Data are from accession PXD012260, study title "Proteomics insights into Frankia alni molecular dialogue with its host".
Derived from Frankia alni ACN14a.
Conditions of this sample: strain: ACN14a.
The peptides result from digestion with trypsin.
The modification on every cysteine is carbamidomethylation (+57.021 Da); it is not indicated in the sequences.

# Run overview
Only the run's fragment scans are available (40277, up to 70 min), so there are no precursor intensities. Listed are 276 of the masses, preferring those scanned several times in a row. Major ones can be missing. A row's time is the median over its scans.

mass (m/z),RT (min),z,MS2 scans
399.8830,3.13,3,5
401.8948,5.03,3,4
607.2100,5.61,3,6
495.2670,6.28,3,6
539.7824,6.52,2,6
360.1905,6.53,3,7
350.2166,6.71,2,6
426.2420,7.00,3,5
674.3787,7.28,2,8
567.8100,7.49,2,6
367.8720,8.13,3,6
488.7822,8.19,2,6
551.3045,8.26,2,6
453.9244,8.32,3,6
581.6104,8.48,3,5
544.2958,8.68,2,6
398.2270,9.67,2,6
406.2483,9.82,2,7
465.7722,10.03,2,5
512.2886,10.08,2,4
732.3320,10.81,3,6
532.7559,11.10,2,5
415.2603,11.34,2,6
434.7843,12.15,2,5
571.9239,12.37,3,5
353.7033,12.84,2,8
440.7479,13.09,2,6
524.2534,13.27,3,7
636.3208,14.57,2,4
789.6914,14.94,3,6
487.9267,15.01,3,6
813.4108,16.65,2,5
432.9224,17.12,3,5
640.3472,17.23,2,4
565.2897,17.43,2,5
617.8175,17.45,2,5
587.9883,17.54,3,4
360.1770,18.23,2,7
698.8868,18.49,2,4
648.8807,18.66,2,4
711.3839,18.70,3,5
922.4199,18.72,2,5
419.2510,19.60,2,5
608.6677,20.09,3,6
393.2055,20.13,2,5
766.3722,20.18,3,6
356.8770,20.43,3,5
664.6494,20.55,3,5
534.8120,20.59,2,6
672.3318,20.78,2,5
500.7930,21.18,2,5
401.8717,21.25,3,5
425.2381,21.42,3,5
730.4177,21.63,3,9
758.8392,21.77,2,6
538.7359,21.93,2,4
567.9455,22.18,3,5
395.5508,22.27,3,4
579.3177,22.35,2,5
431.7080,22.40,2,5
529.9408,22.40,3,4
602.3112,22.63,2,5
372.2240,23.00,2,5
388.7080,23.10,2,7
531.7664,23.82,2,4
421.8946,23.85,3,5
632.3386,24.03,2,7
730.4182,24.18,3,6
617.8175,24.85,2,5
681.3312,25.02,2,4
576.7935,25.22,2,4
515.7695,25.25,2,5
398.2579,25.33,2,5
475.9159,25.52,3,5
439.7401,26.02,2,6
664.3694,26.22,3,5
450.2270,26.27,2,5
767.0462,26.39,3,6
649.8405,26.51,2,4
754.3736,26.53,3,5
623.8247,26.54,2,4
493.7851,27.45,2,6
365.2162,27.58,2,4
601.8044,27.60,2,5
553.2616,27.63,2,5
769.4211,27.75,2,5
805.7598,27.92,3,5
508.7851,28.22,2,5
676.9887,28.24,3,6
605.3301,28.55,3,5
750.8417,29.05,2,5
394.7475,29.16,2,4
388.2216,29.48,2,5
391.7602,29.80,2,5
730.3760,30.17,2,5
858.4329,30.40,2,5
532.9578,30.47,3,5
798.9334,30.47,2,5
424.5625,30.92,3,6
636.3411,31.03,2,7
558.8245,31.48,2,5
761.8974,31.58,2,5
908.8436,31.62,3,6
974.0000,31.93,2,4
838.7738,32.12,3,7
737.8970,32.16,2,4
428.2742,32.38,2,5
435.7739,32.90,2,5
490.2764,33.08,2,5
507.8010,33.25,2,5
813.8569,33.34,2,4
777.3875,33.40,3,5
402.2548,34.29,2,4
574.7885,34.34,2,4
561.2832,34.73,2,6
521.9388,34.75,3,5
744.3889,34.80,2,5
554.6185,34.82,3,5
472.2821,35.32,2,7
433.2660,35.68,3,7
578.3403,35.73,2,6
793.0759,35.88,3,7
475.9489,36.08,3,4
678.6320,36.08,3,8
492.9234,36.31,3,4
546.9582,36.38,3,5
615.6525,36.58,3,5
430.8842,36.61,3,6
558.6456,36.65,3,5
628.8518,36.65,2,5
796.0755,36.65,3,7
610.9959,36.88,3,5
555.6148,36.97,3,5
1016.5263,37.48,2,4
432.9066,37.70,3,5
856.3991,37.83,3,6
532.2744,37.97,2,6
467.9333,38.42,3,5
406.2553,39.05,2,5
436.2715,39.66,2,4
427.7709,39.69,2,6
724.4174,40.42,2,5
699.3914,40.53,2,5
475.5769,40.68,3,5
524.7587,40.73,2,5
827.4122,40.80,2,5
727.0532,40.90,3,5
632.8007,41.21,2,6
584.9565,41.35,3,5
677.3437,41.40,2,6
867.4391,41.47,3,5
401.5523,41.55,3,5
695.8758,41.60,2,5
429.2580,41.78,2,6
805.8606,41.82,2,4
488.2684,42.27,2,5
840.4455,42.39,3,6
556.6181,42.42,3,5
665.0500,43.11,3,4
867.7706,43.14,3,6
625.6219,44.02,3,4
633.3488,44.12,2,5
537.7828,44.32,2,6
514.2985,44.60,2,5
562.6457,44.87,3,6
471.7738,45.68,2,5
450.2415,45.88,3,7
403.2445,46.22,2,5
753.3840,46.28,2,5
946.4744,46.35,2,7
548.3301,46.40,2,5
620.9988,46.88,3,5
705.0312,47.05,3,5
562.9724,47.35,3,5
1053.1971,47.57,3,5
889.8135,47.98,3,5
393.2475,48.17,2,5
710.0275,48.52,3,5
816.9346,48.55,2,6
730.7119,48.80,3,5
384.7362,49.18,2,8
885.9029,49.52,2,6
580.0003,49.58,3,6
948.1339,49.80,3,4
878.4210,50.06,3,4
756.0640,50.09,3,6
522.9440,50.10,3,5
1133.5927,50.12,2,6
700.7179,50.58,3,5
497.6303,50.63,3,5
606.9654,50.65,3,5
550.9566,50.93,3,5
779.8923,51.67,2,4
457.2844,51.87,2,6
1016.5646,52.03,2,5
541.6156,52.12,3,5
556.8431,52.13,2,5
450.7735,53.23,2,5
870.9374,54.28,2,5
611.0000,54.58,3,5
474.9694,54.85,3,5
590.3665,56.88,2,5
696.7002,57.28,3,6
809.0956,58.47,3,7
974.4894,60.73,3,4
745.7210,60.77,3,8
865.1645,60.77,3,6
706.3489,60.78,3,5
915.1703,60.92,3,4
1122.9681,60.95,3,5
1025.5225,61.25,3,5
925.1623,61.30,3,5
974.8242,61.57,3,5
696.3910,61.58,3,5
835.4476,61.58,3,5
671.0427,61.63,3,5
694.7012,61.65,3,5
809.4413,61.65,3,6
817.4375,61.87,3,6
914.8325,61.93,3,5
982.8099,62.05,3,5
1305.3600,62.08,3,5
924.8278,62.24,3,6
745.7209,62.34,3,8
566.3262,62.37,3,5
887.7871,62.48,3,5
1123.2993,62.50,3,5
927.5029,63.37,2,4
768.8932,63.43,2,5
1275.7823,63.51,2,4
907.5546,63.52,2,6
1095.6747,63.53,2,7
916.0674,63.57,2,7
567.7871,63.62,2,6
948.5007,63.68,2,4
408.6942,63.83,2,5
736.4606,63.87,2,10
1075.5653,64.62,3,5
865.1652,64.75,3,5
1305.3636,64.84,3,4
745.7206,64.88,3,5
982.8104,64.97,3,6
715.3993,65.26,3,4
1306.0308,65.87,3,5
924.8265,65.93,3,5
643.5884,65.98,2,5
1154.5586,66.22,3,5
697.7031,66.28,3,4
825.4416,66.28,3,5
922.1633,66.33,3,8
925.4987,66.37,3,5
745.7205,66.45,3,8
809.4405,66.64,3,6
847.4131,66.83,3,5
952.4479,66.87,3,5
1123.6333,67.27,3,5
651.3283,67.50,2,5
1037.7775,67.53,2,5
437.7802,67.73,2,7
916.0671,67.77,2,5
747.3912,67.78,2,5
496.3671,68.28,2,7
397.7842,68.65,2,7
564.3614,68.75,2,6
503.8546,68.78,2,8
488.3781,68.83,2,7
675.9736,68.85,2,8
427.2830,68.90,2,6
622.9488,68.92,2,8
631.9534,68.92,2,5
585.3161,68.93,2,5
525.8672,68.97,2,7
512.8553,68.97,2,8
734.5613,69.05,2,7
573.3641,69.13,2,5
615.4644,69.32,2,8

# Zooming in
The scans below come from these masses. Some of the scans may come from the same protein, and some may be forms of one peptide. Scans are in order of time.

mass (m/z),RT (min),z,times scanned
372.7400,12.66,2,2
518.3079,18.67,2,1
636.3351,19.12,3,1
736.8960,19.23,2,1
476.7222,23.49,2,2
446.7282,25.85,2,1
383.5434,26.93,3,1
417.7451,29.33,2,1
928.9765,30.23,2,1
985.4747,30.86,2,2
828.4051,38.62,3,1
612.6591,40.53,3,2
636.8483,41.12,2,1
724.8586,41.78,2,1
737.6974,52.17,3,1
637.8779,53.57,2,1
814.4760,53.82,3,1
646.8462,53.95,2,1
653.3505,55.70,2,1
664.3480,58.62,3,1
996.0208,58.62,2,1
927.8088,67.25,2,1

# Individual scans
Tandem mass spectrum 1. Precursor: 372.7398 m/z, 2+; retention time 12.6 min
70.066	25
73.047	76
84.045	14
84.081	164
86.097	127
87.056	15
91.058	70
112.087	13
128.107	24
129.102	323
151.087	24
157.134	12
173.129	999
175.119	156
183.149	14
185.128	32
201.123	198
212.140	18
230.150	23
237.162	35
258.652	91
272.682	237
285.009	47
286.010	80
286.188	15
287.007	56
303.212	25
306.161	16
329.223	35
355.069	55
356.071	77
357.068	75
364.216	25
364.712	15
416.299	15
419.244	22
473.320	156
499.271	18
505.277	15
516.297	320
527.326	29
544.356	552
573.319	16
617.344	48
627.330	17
Peptide call: SIAGIKR - firm, 99%
Matched peaks:
m/z 175.119: y1+
m/z 303.212: y2+
m/z 416.299: y3+
m/z 473.320: y4+
m/z 237.162: y4++
m/z 544.356: y5+
m/z 272.682: y5++
m/z 329.223: y6++
m/z 201.123: b2+
m/z 286.188: y2-NH3+
m/z 527.326: y5-NH3+
m/z 173.129: a2+
m/z 157.134: int IA-CO
m/z 185.128: int IA
m/z 84.081: immonium K-NH3
m/z 86.097: immonium L/I
m/z 112.087: immonium R-NH3

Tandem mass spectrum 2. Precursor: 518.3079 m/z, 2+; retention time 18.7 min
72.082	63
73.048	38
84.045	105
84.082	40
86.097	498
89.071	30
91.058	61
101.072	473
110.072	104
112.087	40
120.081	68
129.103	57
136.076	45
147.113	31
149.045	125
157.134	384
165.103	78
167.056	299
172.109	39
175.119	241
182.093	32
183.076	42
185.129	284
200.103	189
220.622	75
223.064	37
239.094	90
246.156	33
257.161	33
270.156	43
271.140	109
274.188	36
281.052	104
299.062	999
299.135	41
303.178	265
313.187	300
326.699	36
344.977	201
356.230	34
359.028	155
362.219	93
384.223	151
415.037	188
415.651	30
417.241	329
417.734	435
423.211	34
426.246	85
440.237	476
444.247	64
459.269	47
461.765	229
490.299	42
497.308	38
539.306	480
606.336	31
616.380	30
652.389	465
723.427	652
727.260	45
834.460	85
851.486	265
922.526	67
Peptide call: LAQALVHGAR - firm, 99%
Matched peaks:
m/z 175.119: y1+
m/z 246.156: y2+
m/z 303.178: y3+
m/z 440.237: y4+
m/z 539.306: y5+
m/z 270.156: y5++
m/z 652.389: y6+
m/z 326.699: y6++
m/z 723.427: y7+
m/z 362.219: y7++
m/z 851.486: y8+
m/z 426.246: y8++
m/z 922.526: y9+
m/z 461.765: y9++
m/z 185.129: b2+
m/z 313.187: b3+
m/z 384.223: b4+
m/z 497.308: b5+
m/z 423.211: y4-NH3+
m/z 834.460: y8-NH3+
m/z 417.734: y8-NH3++
m/z 157.134: a2+
m/z 356.230: a4+
m/z 172.109: int AQ-CO
m/z 200.103: int AQ
m/z 271.140: int AQA
m/z 72.082: immonium V
m/z 84.045: immonium Q-NH3
m/z 86.097: immonium L/I
m/z 101.072: immonium Q
m/z 110.072: immonium H
m/z 112.087: immonium R-NH3

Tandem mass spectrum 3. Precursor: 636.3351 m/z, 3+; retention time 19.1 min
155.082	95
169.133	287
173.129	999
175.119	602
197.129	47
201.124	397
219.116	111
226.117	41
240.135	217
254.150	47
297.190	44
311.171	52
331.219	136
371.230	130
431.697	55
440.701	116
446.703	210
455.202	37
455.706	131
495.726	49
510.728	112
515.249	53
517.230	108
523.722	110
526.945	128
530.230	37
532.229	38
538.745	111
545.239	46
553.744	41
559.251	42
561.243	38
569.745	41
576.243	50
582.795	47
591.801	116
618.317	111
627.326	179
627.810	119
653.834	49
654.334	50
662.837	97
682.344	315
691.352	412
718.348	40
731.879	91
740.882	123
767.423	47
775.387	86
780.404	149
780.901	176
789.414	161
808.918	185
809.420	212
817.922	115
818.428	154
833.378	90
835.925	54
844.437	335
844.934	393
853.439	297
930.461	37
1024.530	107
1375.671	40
Peptide call: no peptide assigned

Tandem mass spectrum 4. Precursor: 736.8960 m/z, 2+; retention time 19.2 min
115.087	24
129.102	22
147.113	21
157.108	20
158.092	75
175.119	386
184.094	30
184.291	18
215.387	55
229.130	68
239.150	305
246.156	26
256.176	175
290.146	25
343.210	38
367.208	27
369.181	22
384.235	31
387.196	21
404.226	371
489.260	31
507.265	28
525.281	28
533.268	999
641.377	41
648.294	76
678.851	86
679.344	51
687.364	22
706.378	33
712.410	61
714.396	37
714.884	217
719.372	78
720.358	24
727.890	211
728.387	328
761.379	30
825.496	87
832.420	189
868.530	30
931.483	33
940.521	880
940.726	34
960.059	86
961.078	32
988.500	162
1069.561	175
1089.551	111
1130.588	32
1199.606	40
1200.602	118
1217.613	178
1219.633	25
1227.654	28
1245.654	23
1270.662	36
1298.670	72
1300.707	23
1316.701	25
Peptide call: VRQTGVAIDEGTAR - firm, 99%
Matched peaks:
m/z 175.119: y1+
m/z 246.156: y2+
m/z 404.226: y4+
m/z 533.268: y5+
m/z 648.294: y6+
m/z 761.379: y7+
m/z 832.420: y8+
m/z 931.483: y9+
m/z 988.500: y10+
m/z 1089.551: y11+
m/z 1217.613: y12+
m/z 687.364: y13++
m/z 256.176: b2+
m/z 384.235: b3+
m/z 641.377: b6+
m/z 712.410: b7+
m/z 825.496: b8+
m/z 940.521: b9+
m/z 1069.561: b10+
m/z 1298.670: b13+
m/z 157.108: y1-H2O+
m/z 158.092: y1-NH3+
m/z 229.130: y2-NH3+
m/z 387.196: y4-NH3+
m/z 1199.606: y12-H2O+
m/z 678.851: y13-NH3++
m/z 239.150: b2-NH3+
m/z 367.208: b3-NH3+
m/z 525.281: b5-NH3+
m/z 727.890: parent-H2O++
m/z 728.387: parent-NH3++

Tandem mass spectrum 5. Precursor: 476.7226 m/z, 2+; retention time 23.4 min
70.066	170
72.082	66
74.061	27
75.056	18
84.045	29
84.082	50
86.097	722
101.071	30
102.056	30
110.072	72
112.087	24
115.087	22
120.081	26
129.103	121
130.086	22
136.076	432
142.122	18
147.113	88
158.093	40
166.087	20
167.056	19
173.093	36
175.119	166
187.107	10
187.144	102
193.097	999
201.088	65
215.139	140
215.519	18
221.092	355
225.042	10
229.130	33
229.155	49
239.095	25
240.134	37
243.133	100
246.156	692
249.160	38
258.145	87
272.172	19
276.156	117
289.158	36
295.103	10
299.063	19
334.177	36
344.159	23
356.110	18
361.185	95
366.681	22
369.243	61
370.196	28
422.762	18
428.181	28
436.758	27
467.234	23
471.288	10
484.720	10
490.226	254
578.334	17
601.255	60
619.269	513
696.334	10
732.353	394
Peptide call: GYLEEDAR - firm, 99%
Matched peaks:
m/z 175.119: y1+
m/z 246.156: y2+
m/z 361.185: y3+
m/z 490.226: y4+
m/z 619.269: y5+
m/z 732.353: y6+
m/z 366.681: y6++
m/z 221.092: b2+
m/z 334.177: b3+
m/z 158.093: y1-NH3+
m/z 229.130: y2-NH3+
m/z 344.159: y3-NH3+
m/z 601.255: y5-H2O+
m/z 193.097: a2+
m/z 215.139: int LE-CO
m/z 243.133: int LE
m/z 84.045: immonium E-H2O
m/z 86.097: immonium L/I
m/z 102.056: immonium E
m/z 112.087: immonium R-NH3
m/z 136.076: immonium Y

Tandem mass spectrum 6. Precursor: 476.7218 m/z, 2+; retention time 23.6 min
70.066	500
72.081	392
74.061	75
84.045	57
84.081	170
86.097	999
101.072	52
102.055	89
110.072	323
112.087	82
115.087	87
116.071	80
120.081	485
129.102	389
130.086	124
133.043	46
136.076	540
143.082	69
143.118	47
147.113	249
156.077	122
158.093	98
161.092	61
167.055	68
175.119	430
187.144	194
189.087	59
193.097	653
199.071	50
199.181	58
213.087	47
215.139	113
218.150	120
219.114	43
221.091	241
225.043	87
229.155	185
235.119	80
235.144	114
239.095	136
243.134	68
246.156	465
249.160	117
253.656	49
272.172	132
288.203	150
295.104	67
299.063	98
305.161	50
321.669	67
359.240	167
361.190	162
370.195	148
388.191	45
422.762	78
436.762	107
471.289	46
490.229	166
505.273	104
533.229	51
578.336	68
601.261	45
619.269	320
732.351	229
Same precursor as scan 5 and at about the same time. Recurring here: that scan's b2+, y1+, y2+, y3+, y4+, y5+ and y6+.
Peptide call: GYLEEDAR - firm, 99%
Matched peaks:
m/z 175.119: y1+
m/z 246.156: y2+
m/z 361.190: y3+
m/z 490.229: y4+
m/z 619.269: y5+
m/z 732.351: y6+
m/z 221.091: b2+
m/z 158.093: y1-NH3+
m/z 601.261: y5-H2O+
m/z 193.097: a2+
m/z 215.139: int LE-CO
m/z 243.134: int LE
m/z 84.045: immonium E-H2O
m/z 86.097: immonium L/I
m/z 102.055: immonium E
m/z 112.087: immonium R-NH3
m/z 136.076: immonium Y

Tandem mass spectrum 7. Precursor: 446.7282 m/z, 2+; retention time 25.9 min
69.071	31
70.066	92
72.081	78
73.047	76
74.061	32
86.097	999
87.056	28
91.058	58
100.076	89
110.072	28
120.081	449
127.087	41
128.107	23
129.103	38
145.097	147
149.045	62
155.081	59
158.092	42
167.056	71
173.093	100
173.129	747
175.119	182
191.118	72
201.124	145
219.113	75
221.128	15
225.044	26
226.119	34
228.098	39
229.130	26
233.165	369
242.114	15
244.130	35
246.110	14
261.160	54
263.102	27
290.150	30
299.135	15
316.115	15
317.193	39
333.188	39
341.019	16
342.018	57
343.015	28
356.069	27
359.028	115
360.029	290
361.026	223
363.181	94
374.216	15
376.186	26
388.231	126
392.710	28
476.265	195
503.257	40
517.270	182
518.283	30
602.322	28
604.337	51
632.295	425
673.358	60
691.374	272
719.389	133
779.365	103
Peptide call: IFDEAAAR - good, 95%; FLDEAAAR - speculative, 5%
Different peptides fit this precursor.
Matched peaks for the first candidate:
m/z 175.119: y1+
m/z 317.193: y3+
m/z 388.231: y4+
m/z 517.270: y5+
m/z 632.295: y6+
m/z 779.365: y7+
m/z 261.160: b2+
m/z 376.186: b3+
m/z 158.092: y1-NH3+
m/z 229.130: y2-NH3+
m/z 233.165: a2+
m/z 263.102: int FD
m/z 316.115: int DEA
m/z 86.097: immonium L/I
m/z 120.081: immonium F

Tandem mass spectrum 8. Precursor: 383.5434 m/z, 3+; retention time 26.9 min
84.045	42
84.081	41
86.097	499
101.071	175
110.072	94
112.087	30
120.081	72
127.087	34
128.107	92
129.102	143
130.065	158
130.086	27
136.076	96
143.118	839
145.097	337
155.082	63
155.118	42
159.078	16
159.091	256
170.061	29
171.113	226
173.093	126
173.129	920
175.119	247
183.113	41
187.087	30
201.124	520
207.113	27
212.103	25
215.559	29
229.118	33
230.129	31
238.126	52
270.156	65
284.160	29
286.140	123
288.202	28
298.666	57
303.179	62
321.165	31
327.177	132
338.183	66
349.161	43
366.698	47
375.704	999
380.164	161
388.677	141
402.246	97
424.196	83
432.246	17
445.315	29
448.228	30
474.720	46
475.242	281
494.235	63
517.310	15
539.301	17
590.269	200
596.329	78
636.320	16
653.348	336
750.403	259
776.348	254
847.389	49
Peptide call: GLDIPGGHVQR - firm, 99%
Matched peaks:
m/z 175.119: y1+
m/z 303.179: y2+
m/z 402.246: y3+
m/z 539.301: y4+
m/z 270.156: y4++
m/z 596.329: y5+
m/z 298.666: y5++
m/z 653.348: y6+
m/z 327.177: y6++
m/z 750.403: y7+
m/z 375.704: y7++
m/z 432.246: y8++
m/z 171.113: b2+
m/z 286.140: b3+
m/z 636.320: y6-NH3+
m/z 143.118: a2+
m/z 127.087: int PG-CO
m/z 155.082: int PG
m/z 212.103: int PGG
m/z 229.118: int LD
m/z 349.161: int PGGH
m/z 448.228: int PGGHV
m/z 84.045: immonium Q-NH3
m/z 86.097: immonium L/I
m/z 101.071: immonium Q
m/z 110.072: immonium H
m/z 112.087: immonium R-NH3
Likely co-fragmented peptide: TVTAWDHYR, charge 3, m/z 383.52; its peaks: b2+ 201.124, y2+ 338.183, y3+ 475.242, y4+ 590.269, y5+ 776.348, y6+ 847.389

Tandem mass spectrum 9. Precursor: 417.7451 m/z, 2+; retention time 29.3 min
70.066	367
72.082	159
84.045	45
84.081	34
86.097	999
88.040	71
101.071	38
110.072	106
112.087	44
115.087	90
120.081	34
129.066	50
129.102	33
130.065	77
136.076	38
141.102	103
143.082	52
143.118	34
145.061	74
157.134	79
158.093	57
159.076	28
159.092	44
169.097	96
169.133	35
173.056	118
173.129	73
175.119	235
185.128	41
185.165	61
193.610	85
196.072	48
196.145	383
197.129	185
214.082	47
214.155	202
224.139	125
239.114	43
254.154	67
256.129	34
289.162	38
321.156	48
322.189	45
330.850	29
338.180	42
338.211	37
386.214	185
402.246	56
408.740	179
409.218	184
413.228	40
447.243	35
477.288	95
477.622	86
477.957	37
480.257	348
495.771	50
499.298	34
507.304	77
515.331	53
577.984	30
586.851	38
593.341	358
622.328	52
Peptide call: QILAAYR - firm, 99%
Matched peaks:
m/z 175.119: y1+
m/z 338.180: y2+
m/z 409.218: y3+
m/z 480.257: y4+
m/z 593.341: y5+
m/z 158.093: y1-NH3+
m/z 321.156: y2-NH3+
m/z 224.139: b2-H2O+
m/z 338.211: b3-NH3+
m/z 101.071: a1+
m/z 214.155: a2+
m/z 408.740: parent-H2O++
m/z 115.087: int AA-CO
m/z 143.082: int AA
m/z 157.134: int LA-CO
m/z 185.128: int LA
m/z 84.045: immonium Q-NH3
m/z 86.097: immonium L/I
m/z 112.087: immonium R-NH3
m/z 136.076: immonium Y

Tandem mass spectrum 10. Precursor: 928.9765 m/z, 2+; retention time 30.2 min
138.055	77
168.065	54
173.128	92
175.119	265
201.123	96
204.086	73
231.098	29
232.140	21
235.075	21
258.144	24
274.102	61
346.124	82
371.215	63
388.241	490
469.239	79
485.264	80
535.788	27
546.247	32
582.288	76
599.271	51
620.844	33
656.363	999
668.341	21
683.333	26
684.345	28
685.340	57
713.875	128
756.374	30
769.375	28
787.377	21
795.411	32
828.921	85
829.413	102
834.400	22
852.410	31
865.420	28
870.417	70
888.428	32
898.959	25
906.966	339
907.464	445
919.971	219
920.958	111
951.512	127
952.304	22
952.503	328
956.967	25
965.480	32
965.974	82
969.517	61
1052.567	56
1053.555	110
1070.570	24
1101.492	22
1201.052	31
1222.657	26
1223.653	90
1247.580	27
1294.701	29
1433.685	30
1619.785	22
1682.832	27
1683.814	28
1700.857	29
Peptide call: TVTEDAGLTPVAGAADGRR - good, 90%
Matched peaks:
m/z 175.119: y1+
m/z 388.241: y3+
m/z 969.517: y10+
m/z 485.264: y10++
m/z 1070.570: y11+
m/z 535.788: y11++
m/z 620.844: y13++
m/z 656.363: y14++
m/z 713.875: y15++
m/z 828.921: y17++
m/z 201.123: b2+
m/z 546.247: b5+
m/z 787.377: b8+
m/z 888.428: b9+
m/z 1682.832: b18+
m/z 371.215: y3-NH3+
m/z 684.345: y7-H2O+
m/z 685.340: y7-NH3+
m/z 756.374: y8-NH3+
m/z 951.512: y10-H2O+
m/z 952.503: y10-NH3+
m/z 1052.567: y11-H2O+
m/z 1053.555: y11-NH3+
m/z 1222.657: y13-H2O+
m/z 1223.653: y13-NH3+
m/z 1294.701: y14-NH3+
m/z 599.271: b6-H2O+
m/z 769.375: b8-H2O+
m/z 870.417: b9-H2O+
m/z 173.128: a2+
m/z 919.971: parent-H2O++
m/z 231.098: int TE
m/z 346.124: int TED

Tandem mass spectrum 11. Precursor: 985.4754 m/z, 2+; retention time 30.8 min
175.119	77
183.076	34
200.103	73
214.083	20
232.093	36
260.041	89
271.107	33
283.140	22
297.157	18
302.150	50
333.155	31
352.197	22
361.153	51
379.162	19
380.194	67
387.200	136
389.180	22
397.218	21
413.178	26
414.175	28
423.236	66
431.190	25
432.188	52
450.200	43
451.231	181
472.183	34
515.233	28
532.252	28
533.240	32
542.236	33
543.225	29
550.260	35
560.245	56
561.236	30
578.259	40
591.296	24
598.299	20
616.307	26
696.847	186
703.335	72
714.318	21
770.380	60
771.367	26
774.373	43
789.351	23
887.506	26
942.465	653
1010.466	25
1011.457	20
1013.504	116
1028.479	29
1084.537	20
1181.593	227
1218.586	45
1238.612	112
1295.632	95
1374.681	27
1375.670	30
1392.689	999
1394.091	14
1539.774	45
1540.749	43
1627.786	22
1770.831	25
Peptide call: AQSGSFPGGPAAPAASTQPDR - firm, 99%
Matched peaks:
m/z 175.119: y1+
m/z 387.200: y3+
m/z 616.307: y5+
m/z 703.335: y6+
m/z 774.373: y7+
m/z 942.465: y9+
m/z 1013.504: y10+
m/z 1084.537: y11+
m/z 1181.593: y12+
m/z 591.296: y12++
m/z 1238.612: y13+
m/z 1295.632: y14+
m/z 1392.689: y15+
m/z 696.847: y15++
m/z 770.380: y16++
m/z 1770.831: y19+
m/z 200.103: b2+
m/z 431.190: b5+
m/z 578.259: b6+
m/z 789.351: b9+
m/z 1028.479: b12+
m/z 598.299: y5-H2O+
m/z 1374.681: y15-H2O+
m/z 1375.670: y15-NH3+
m/z 183.076: b2-NH3+
m/z 413.178: b5-H2O+
m/z 560.245: b6-H2O+
m/z 561.236: b6-NH3+
m/z 714.318: b8-H2O+
m/z 1010.466: b12-H2O+
m/z 1011.457: b12-NH3+
m/z 550.260: a6+
m/z 214.083: int SGS-H2O
m/z 232.093: int SGS
m/z 283.140: int GGPA
m/z 297.157: int GPAA
m/z 302.150: int FPG
m/z 379.162: int SGSF
m/z 380.194: int PGGPA
m/z 389.180: int GSFP
m/z 451.231: int PGGPAA

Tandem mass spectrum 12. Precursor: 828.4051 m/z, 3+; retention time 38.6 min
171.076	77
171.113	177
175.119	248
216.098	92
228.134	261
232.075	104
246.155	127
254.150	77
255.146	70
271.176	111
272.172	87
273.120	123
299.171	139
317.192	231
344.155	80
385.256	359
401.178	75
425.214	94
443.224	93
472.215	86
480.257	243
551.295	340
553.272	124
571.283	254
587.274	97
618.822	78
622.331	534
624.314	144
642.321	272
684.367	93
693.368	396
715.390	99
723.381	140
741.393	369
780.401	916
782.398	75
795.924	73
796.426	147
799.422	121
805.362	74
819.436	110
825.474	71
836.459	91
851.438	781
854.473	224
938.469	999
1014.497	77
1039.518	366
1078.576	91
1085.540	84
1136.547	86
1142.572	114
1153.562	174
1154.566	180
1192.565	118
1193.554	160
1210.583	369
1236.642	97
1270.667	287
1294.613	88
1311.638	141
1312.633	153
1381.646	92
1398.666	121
Peptide call: AVGAGSQAVICASTGNTSASAAAYAAR - firm, 99%
Matched peaks:
m/z 175.119: y1+
m/z 246.155: y2+
m/z 317.192: y3+
m/z 480.257: y4+
m/z 551.295: y5+
m/z 622.331: y6+
m/z 693.368: y7+
m/z 780.401: y8+
m/z 851.438: y9+
m/z 938.469: y10+
m/z 1039.518: y11+
m/z 1153.562: y12+
m/z 1210.583: y13+
m/z 1311.638: y14+
m/z 1398.666: y15+
m/z 171.113: b2+
m/z 228.134: b3+
m/z 299.171: b4+
m/z 443.224: b6+
m/z 571.283: b7+
m/z 642.321: b8+
m/z 741.393: b9+
m/z 854.473: b10+
m/z 1014.497: b11+
m/z 1085.540: b12+
m/z 1192.565: y13-H2O+
m/z 1193.554: y13-NH3+
m/z 1294.613: y14-NH3+
m/z 1381.646: y15-NH3+
m/z 425.214: b6-H2O+
m/z 553.272: b7-H2O+
m/z 624.314: b8-H2O+
m/z 723.381: b9-H2O+
m/z 836.459: b10-H2O+
m/z 1154.566: b13-H2O+
m/z 1312.633: b15-H2O+
m/z 271.176: a4+
m/z 216.098: int SQ
m/z 232.075: int CA
m/z 273.120: int GSQ
m/z 344.155: int AGSQ

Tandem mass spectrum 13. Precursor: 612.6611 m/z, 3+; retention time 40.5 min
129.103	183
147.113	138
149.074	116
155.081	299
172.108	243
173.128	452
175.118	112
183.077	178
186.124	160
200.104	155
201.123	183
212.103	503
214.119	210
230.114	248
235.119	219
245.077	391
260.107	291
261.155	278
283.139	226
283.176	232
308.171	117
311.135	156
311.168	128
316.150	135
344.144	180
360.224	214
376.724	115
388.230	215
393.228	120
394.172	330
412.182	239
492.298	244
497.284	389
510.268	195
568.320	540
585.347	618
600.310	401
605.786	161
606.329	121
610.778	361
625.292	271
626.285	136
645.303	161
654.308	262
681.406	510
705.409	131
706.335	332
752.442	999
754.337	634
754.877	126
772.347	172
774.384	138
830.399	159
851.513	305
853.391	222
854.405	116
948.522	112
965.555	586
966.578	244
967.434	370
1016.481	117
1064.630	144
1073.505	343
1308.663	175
Peptide call: QAGATVDEVNVALAHVNK - firm, 99%
Matched peaks:
m/z 147.113: y1+
m/z 261.155: y2+
m/z 360.224: y3+
m/z 497.284: y4+
m/z 568.320: y5+
m/z 681.406: y6+
m/z 752.442: y7+
m/z 376.724: y7++
m/z 851.513: y8+
m/z 965.555: y9+
m/z 1064.630: y10+
m/z 200.104: b2+
m/z 772.347: b8+
m/z 129.103: y1-H2O+
m/z 948.522: y9-NH3+
m/z 183.077: b2-NH3+
m/z 311.135: b4-NH3+
m/z 412.182: b5-NH3+
m/z 510.268: b6-H2O+
m/z 625.292: b7-H2O+
m/z 626.285: b7-NH3+
m/z 754.337: b8-H2O+
m/z 172.108: a2+
m/z 173.128: int TV-CO
m/z 186.124: int VN-CO
m/z 201.123: int TV
m/z 212.103: int GAT-H2O
m/z 214.119: int VN
m/z 230.114: int GAT
m/z 245.077: int DE
m/z 308.171: int AHV
m/z 316.150: int TVD
m/z 344.144: int VDE
m/z 393.228: int ALAH

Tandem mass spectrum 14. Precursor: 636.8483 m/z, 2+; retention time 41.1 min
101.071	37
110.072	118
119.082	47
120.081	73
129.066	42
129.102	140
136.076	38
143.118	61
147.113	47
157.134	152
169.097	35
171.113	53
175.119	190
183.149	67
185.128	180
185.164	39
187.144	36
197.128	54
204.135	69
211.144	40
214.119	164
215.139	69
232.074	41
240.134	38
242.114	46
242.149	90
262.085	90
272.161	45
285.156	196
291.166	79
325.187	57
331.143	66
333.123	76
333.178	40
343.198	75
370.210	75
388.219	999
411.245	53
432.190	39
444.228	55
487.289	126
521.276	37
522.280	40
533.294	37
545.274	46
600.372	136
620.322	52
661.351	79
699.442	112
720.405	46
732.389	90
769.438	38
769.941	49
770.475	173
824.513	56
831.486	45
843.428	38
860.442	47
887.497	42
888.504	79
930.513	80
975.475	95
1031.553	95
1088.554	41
Peptide call: AGITCAVLVPSGK - good, 90%
Matched peaks:
m/z 147.113: y1+
m/z 204.135: y2+
m/z 291.166: y3+
m/z 388.219: y4+
m/z 487.289: y5+
m/z 600.372: y6+
m/z 699.442: y7+
m/z 770.475: y8+
m/z 930.513: y9+
m/z 1031.553: y10+
m/z 129.066: b2+
m/z 242.149: b3+
m/z 343.198: b4+
m/z 129.102: y1-H2O+
m/z 370.210: y4-H2O+
m/z 325.187: b4-H2O+
m/z 101.071: a2+
m/z 143.118: int GI-CO
m/z 171.113: int GI
m/z 187.144: int IT-CO
m/z 197.128: int VP
m/z 215.139: int IT
m/z 232.074: int CA
m/z 242.114: int PSG
m/z 262.085: int TC
m/z 272.161: int GIT
m/z 331.143: int CAV
m/z 333.123: int TCA
m/z 432.190: int GITC
m/z 444.228: int CAVL
Likely co-fragmented peptide: ALLDQAGASLGEK, charge 2, m/z 636.84; its peaks: b2+ 185.128, y3+ 333.178, y5+ 533.294, y7+ 661.351, y8+ 732.389, y9+ 860.442, y10+ 975.475, y11+ 1088.554

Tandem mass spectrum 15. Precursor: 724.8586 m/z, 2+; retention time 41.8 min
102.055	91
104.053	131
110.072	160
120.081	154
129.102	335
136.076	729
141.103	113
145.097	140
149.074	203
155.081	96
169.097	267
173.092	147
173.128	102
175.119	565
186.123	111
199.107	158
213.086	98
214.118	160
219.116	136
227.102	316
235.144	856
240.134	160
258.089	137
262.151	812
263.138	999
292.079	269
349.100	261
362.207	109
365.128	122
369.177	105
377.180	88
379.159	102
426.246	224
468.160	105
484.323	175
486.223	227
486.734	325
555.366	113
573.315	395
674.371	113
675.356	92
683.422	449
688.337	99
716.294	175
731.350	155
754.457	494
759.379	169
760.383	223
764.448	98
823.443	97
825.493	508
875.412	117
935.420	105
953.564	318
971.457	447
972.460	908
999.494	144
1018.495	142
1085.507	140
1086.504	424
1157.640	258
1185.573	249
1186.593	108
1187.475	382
Peptide call: MCGFQAAGAAPIVR - firm, 99%
Matched peaks:
m/z 175.119: y1+
m/z 484.323: y4+
m/z 555.366: y5+
m/z 683.422: y7+
m/z 754.457: y8+
m/z 825.493: y9+
m/z 953.564: y10+
m/z 1157.640: y12+
m/z 292.079: b2+
m/z 349.100: b3+
m/z 240.134: int AAP
m/z 365.128: int CGF
m/z 104.053: immonium M
m/z 120.081: immonium F
Likely co-fragmented peptide: VYVNPDADFPGPR, charge 2, m/z 723.85; its peaks: b2+ 263.138, b3+ 362.207, y4+ 426.246, y5+ 573.315, y6+ 688.337, y7+ 759.379, y9+ 971.457, y10+ 1085.507

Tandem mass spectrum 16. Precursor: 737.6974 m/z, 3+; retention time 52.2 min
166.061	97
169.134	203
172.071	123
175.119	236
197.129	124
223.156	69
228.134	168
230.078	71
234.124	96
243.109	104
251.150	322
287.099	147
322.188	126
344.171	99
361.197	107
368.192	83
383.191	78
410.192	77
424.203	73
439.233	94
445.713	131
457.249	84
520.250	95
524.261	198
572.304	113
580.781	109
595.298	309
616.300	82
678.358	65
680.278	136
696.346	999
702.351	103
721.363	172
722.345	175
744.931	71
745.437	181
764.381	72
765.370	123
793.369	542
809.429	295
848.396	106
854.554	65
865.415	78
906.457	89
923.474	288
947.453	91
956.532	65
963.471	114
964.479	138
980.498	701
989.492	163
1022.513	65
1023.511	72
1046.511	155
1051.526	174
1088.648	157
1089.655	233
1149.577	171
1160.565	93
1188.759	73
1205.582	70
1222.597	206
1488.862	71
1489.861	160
Peptide call: APDVHCLPVGNAGNITAYWR - firm, 99%
Matched peaks:
m/z 175.119: y1+
m/z 361.197: y2+
m/z 524.261: y3+
m/z 595.298: y4+
m/z 696.346: y5+
m/z 809.429: y6+
m/z 923.474: y7+
m/z 980.498: y8+
m/z 1051.526: y9+
m/z 1222.597: y11+
m/z 964.479: y17++
m/z 383.191: b4+
m/z 520.250: b5+
m/z 680.278: b6+
m/z 793.369: b7+
m/z 445.713: b8++
m/z 989.492: b9+
m/z 1046.511: b10+
m/z 1160.565: b11+
m/z 580.781: b11++
m/z 616.300: b12++
m/z 344.171: y2-NH3+
m/z 906.457: y7-NH3+
m/z 963.471: y8-NH3+
m/z 1205.582: y11-NH3+
m/z 765.370: a7+
m/z 169.134: int PV-CO
m/z 172.071: int GN
m/z 197.129: int PV
m/z 228.134: int NI
m/z 243.109: int GNA
m/z 368.192: int PVGN
m/z 439.233: int PVGNA
Likely co-fragmented peptide: LHAVDGQPGFVSFELLRPVK, charge 3, m/z 737.08; its peaks: b2+ 251.150, b3+ 322.188, b7+ 721.363, y9+ 1088.648, y13+ 1488.862

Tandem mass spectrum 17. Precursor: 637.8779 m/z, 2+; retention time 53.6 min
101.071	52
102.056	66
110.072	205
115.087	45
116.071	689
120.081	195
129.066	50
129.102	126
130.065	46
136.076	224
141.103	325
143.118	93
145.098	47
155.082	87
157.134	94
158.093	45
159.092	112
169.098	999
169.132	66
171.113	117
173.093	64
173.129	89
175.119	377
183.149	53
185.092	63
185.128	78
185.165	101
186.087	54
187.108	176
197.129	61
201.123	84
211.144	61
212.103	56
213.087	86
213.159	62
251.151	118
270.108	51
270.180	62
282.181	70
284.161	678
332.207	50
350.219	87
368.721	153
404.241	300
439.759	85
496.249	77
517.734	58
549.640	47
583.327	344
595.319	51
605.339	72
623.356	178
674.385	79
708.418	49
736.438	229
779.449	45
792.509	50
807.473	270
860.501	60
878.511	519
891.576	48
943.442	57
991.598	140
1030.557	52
Peptide call: HLVTTALAALPAP - firm, 99%
Matched peaks:
m/z 116.071: y1+
m/z 187.108: y2+
m/z 284.161: y3+
m/z 251.151: b2+
m/z 350.219: b3+
m/z 623.356: b6+
m/z 736.438: b7+
m/z 368.721: b7++
m/z 807.473: b8+
m/z 404.241: b8++
m/z 878.511: b9+
m/z 439.759: b9++
m/z 991.598: b10+
m/z 169.098: y2-H2O+
m/z 332.207: b3-H2O+
m/z 605.339: b6-H2O+
m/z 860.501: b9-H2O+
m/z 145.098: int TA-CO
m/z 155.082: int TA-H2O
m/z 157.134: int AL-CO
m/z 173.093: int TA
m/z 173.129: int VT-CO
m/z 183.149: int LP-CO
m/z 185.128: int AL
m/z 185.165: int LV-CO
m/z 201.123: int VT
m/z 211.144: int LP
m/z 213.159: int LV
m/z 282.181: int ALP
m/z 110.072: immonium H

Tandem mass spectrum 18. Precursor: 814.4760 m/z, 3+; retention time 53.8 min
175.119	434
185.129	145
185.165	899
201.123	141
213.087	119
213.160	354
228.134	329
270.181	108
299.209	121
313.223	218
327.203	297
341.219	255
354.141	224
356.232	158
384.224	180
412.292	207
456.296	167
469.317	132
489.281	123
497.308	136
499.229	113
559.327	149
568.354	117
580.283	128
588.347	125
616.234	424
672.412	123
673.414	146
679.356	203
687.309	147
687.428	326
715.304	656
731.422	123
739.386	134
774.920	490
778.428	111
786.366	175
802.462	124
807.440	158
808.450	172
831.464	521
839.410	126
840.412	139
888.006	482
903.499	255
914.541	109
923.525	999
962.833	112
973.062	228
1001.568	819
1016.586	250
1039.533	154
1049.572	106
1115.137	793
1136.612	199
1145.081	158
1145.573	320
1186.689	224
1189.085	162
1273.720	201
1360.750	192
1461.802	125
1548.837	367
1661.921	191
Peptide call: VLGGLGVAIISTSSGLLTDKQAGKR - firm, 99%
Matched peaks:
m/z 175.119: y1+
m/z 559.327: y5+
m/z 687.428: y6+
m/z 802.462: y7+
m/z 903.499: y8+
m/z 1016.586: y9+
m/z 1186.689: y11+
m/z 1273.720: y12+
m/z 1360.750: y13+
m/z 1461.802: y14+
m/z 1548.837: y15+
m/z 774.920: y15++
m/z 1661.921: y16+
m/z 831.464: y16++
m/z 888.006: y17++
m/z 923.525: y18++
m/z 973.062: y19++
m/z 1001.568: y20++
m/z 1115.137: y23++
m/z 213.160: b2+
m/z 270.181: b3+
m/z 327.203: b4+
m/z 497.308: b6+
m/z 185.165: a2+
m/z 299.209: a4+
m/z 469.317: a6+
m/z 185.129: int AI
m/z 201.123: int IS
m/z 228.134: int LGG
m/z 341.219: int LGGL

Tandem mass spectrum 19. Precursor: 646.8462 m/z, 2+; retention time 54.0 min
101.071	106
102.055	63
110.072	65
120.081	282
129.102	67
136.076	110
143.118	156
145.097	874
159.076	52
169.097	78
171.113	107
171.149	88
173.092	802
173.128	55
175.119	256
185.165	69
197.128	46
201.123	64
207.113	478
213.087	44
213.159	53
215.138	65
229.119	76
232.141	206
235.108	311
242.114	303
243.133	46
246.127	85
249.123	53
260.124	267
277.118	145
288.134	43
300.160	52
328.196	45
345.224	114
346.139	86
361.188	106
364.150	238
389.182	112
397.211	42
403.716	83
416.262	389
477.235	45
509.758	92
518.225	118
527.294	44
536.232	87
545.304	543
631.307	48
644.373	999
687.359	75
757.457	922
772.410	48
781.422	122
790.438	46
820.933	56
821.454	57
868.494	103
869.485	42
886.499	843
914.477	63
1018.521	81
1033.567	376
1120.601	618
Peptide call: TASFEIVEALGR - firm, 99%
Matched peaks:
m/z 175.119: y1+
m/z 232.141: y2+
m/z 345.224: y3+
m/z 416.262: y4+
m/z 545.304: y5+
m/z 644.373: y6+
m/z 757.457: y7+
m/z 886.499: y8+
m/z 1033.567: y9+
m/z 1120.601: y10+
m/z 173.092: b2+
m/z 260.124: b3+
m/z 536.232: b5+
m/z 328.196: y3-NH3+
m/z 527.294: y5-H2O+
m/z 868.494: y8-H2O+
m/z 242.114: b3-H2O+
m/z 389.182: b4-H2O+
m/z 518.225: b5-H2O+
m/z 631.307: b6-H2O+
m/z 145.097: a2+
m/z 143.118: int LG-CO
m/z 159.076: int AS
m/z 171.113: int LG
m/z 185.165: int IV-CO
m/z 201.123: int VE-CO
m/z 207.113: int SF-CO
m/z 213.159: int IV
m/z 215.138: int EI-CO
m/z 229.119: int VE
m/z 235.108: int SF
m/z 243.133: int EI
m/z 249.123: int FE-CO
m/z 277.118: int FE
m/z 346.139: int SFE-H2O
m/z 364.150: int SFE
m/z 477.235: int SFEI
m/z 102.055: immonium E
m/z 120.081: immonium F

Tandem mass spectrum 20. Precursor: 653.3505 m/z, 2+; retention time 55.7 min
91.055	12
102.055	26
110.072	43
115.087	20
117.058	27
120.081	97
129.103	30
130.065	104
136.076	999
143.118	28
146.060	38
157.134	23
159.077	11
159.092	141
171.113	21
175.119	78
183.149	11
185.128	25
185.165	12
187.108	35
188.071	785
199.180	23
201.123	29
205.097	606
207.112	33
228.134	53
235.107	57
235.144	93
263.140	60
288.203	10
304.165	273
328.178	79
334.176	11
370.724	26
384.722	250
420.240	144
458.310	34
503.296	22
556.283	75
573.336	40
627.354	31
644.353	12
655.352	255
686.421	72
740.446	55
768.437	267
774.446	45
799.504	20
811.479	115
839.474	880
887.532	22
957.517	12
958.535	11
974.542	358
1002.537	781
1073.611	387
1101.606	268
Peptide call: RGVGGEVLAYVW - firm, 99%
Matched peaks:
m/z 205.097: y1+
m/z 304.165: y2+
m/z 556.283: b6+
m/z 655.352: b7+
m/z 328.178: b7++
m/z 768.437: b8+
m/z 384.722: b8++
m/z 839.474: b9+
m/z 420.240: b9++
m/z 1002.537: b10+
m/z 1101.606: b11+
m/z 627.354: a7+
m/z 740.446: a8+
m/z 811.479: a9+
m/z 974.542: a10+
m/z 1073.611: a11+
m/z 157.134: int LA-CO
m/z 185.128: int LA
m/z 207.112: int AY-CO
m/z 235.107: int AY
m/z 235.144: int YV-CO
m/z 263.140: int YV
m/z 334.176: int AYV
m/z 102.055: immonium E
m/z 136.076: immonium Y
m/z 159.092: immonium W

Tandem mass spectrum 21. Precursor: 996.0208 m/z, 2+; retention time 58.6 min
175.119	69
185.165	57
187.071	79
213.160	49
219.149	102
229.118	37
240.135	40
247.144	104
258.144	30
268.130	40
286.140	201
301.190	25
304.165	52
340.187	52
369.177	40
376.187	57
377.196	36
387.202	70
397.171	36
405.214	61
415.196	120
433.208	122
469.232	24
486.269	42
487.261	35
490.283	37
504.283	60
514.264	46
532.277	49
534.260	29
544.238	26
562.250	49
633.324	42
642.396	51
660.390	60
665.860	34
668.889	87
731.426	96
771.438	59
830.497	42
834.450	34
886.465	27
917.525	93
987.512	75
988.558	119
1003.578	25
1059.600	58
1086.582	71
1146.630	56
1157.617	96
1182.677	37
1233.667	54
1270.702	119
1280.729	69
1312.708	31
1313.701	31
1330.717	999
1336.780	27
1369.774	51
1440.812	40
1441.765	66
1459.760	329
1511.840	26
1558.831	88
Peptide call: EGVFVEPSSAASVAGLLMAR - firm, 99%
Matched peaks:
m/z 175.119: y1+
m/z 377.196: y3+
m/z 490.283: y4+
m/z 660.390: y6+
m/z 731.426: y7+
m/z 830.497: y8+
m/z 917.525: y9+
m/z 988.558: y10+
m/z 1059.600: y11+
m/z 1146.630: y12+
m/z 1233.667: y13+
m/z 1330.717: y14+
m/z 665.860: y14++
m/z 1459.760: y15+
m/z 1558.831: y16+
m/z 187.071: b2+
m/z 286.140: b3+
m/z 433.208: b4+
m/z 532.277: b5+
m/z 486.269: y10-NH3++
m/z 1312.708: y14-H2O+
m/z 1313.701: y14-NH3+
m/z 268.130: b3-H2O+
m/z 415.196: b4-H2O+
m/z 514.264: b5-H2O+
m/z 258.144: a3+
m/z 405.214: a4+
m/z 504.283: a5+
m/z 987.512: parent-NH3++
m/z 219.149: int VF-CO
m/z 229.118: int VE
m/z 247.144: int VF
m/z 304.165: int GVF
m/z 376.187: int FVE

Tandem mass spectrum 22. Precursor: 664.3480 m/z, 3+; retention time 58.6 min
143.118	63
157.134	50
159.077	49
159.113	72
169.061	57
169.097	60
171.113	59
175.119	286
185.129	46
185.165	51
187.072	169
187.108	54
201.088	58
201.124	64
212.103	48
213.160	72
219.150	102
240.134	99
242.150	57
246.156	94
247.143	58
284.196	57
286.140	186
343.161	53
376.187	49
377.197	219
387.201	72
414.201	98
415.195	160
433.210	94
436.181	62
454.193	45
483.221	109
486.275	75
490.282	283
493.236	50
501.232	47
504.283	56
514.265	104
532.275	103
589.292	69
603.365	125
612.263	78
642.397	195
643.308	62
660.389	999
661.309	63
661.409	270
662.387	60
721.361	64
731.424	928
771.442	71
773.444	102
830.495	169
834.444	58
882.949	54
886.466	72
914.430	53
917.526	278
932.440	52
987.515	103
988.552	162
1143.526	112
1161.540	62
Same neutral mass as scan 21, in a different charge state and at about the same time. Shared peaks include scan 21's b5+, y1+, y3+, y4+, y6+, y7+, y8+ and y9+.
Peptide call: EGVFVEPSSAASVAGLLMAR - firm, 99%
Matched peaks:
m/z 175.119: y1+
m/z 246.156: y2+
m/z 377.197: y3+
m/z 490.282: y4+
m/z 603.365: y5+
m/z 660.389: y6+
m/z 731.424: y7+
m/z 830.495: y8+
m/z 917.526: y9+
m/z 187.072: b2+
m/z 286.140: b3+
m/z 433.210: b4+
m/z 532.275: b5+
m/z 932.440: b9+
m/z 1161.540: b12+
m/z 486.275: y10-NH3++
m/z 169.061: b2-H2O+
m/z 415.195: b4-H2O+
m/z 514.265: b5-H2O+
m/z 643.308: b6-H2O+
m/z 914.430: b9-H2O+
m/z 1143.526: b12-H2O+
m/z 159.077: a2+
m/z 504.283: a5+
m/z 143.118: int VA-CO
m/z 159.113: int SV-CO
m/z 169.097: int SV-H2O
m/z 171.113: int VA
m/z 187.108: int SV
m/z 219.150: int VF-CO
m/z 242.150: int AGL
m/z 247.143: int VF
m/z 284.196: int GLL
m/z 343.161: int PSSA
m/z 376.187: int FVE
m/z 414.201: int PSSAA
m/z 501.232: int PSSAAS

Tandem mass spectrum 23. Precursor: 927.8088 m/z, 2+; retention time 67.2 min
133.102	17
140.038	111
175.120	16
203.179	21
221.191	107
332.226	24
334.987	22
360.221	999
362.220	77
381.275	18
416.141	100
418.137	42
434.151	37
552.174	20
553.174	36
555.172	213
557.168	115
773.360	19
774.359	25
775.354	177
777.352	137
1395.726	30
Peptide call: no confident match

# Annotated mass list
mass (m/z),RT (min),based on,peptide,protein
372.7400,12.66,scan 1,SIAGIKR,rpsH
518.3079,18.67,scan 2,LAQALVHGAR,thrC
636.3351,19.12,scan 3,unassigned,-
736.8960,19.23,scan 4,VRQTGVAIDEGTAR,Hypothetical secreted protein (Q0RF63)
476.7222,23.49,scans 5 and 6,GYLEEDAR,thrC
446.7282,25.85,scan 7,IFDEAAAR,Hypothetical secreted protein (Q0RF63)
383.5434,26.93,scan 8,GLDIPGGHVQR,Nudix hydrolase (Q0RQK6)
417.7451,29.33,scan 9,QILAAYR,thrC
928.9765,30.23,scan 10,TVTEDAGLTPVAGAADGRR,Hypothetical secreted protein (Q0RF63)
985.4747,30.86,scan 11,AQSGSFPGGPAAPAASTQPDR,thrC
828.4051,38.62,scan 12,AVGAGSQAVICASTGNTSASAAAYAAR,thrC
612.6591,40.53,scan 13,QAGATVDEVNVALAHVNK,Hypothetical secreted protein (Q0RF63)
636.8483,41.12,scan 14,AGITCAVLVPSGK,thrC
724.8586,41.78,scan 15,MCGFQAAGAAPIVR,thrC
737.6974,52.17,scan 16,APDVHCLPVGNAGNITAYWR,thrC
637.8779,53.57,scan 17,HLVTTALAALPAP,Nudix hydrolase (Q0RQK6)
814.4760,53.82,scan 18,VLGGLGVAIISTSSGLLTDKQAGKR,rpsH
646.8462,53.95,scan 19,TASFEIVEALGR,thrC
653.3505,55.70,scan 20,RGVGGEVLAYVW,rpsH
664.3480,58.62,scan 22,EGVFVEPSSAASVAGLLMAR,thrC
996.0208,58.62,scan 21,EGVFVEPSSAASVAGLLMAR,thrC
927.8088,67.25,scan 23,unassigned,-

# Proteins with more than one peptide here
- Scans 1, 18 and 20: 3 peptides of Small ribosomal subunit protein uS8 (rpsH, Q0RRQ7). These scans cover residues 77-83 and 101-136 of its 136 residues.
- Scans 2, 5, 6, 9, 11, 12, 14, 15, 16, 19, 21 and 22: 10 peptides of Threonine synthase (thrC, Q0RD96). These scans cover residues 32-52, 125-164, 170-179, 219-258, 266-279, 322-328 and 334-353 of its 405 residues.
- Scans 4, 7, 10 and 13: 4 peptides of Hypothetical secreted protein (FRAAL5254, Q0RF63). These scans cover residues 32-53, 56-73 and 146-164 of its 167 residues.
- Scans 8 and 17: 2 peptides of Nudix hydrolase (FRAAL1512, Q0RQK6). These scans cover residues 18-28 and 115-127 of its 127 residues.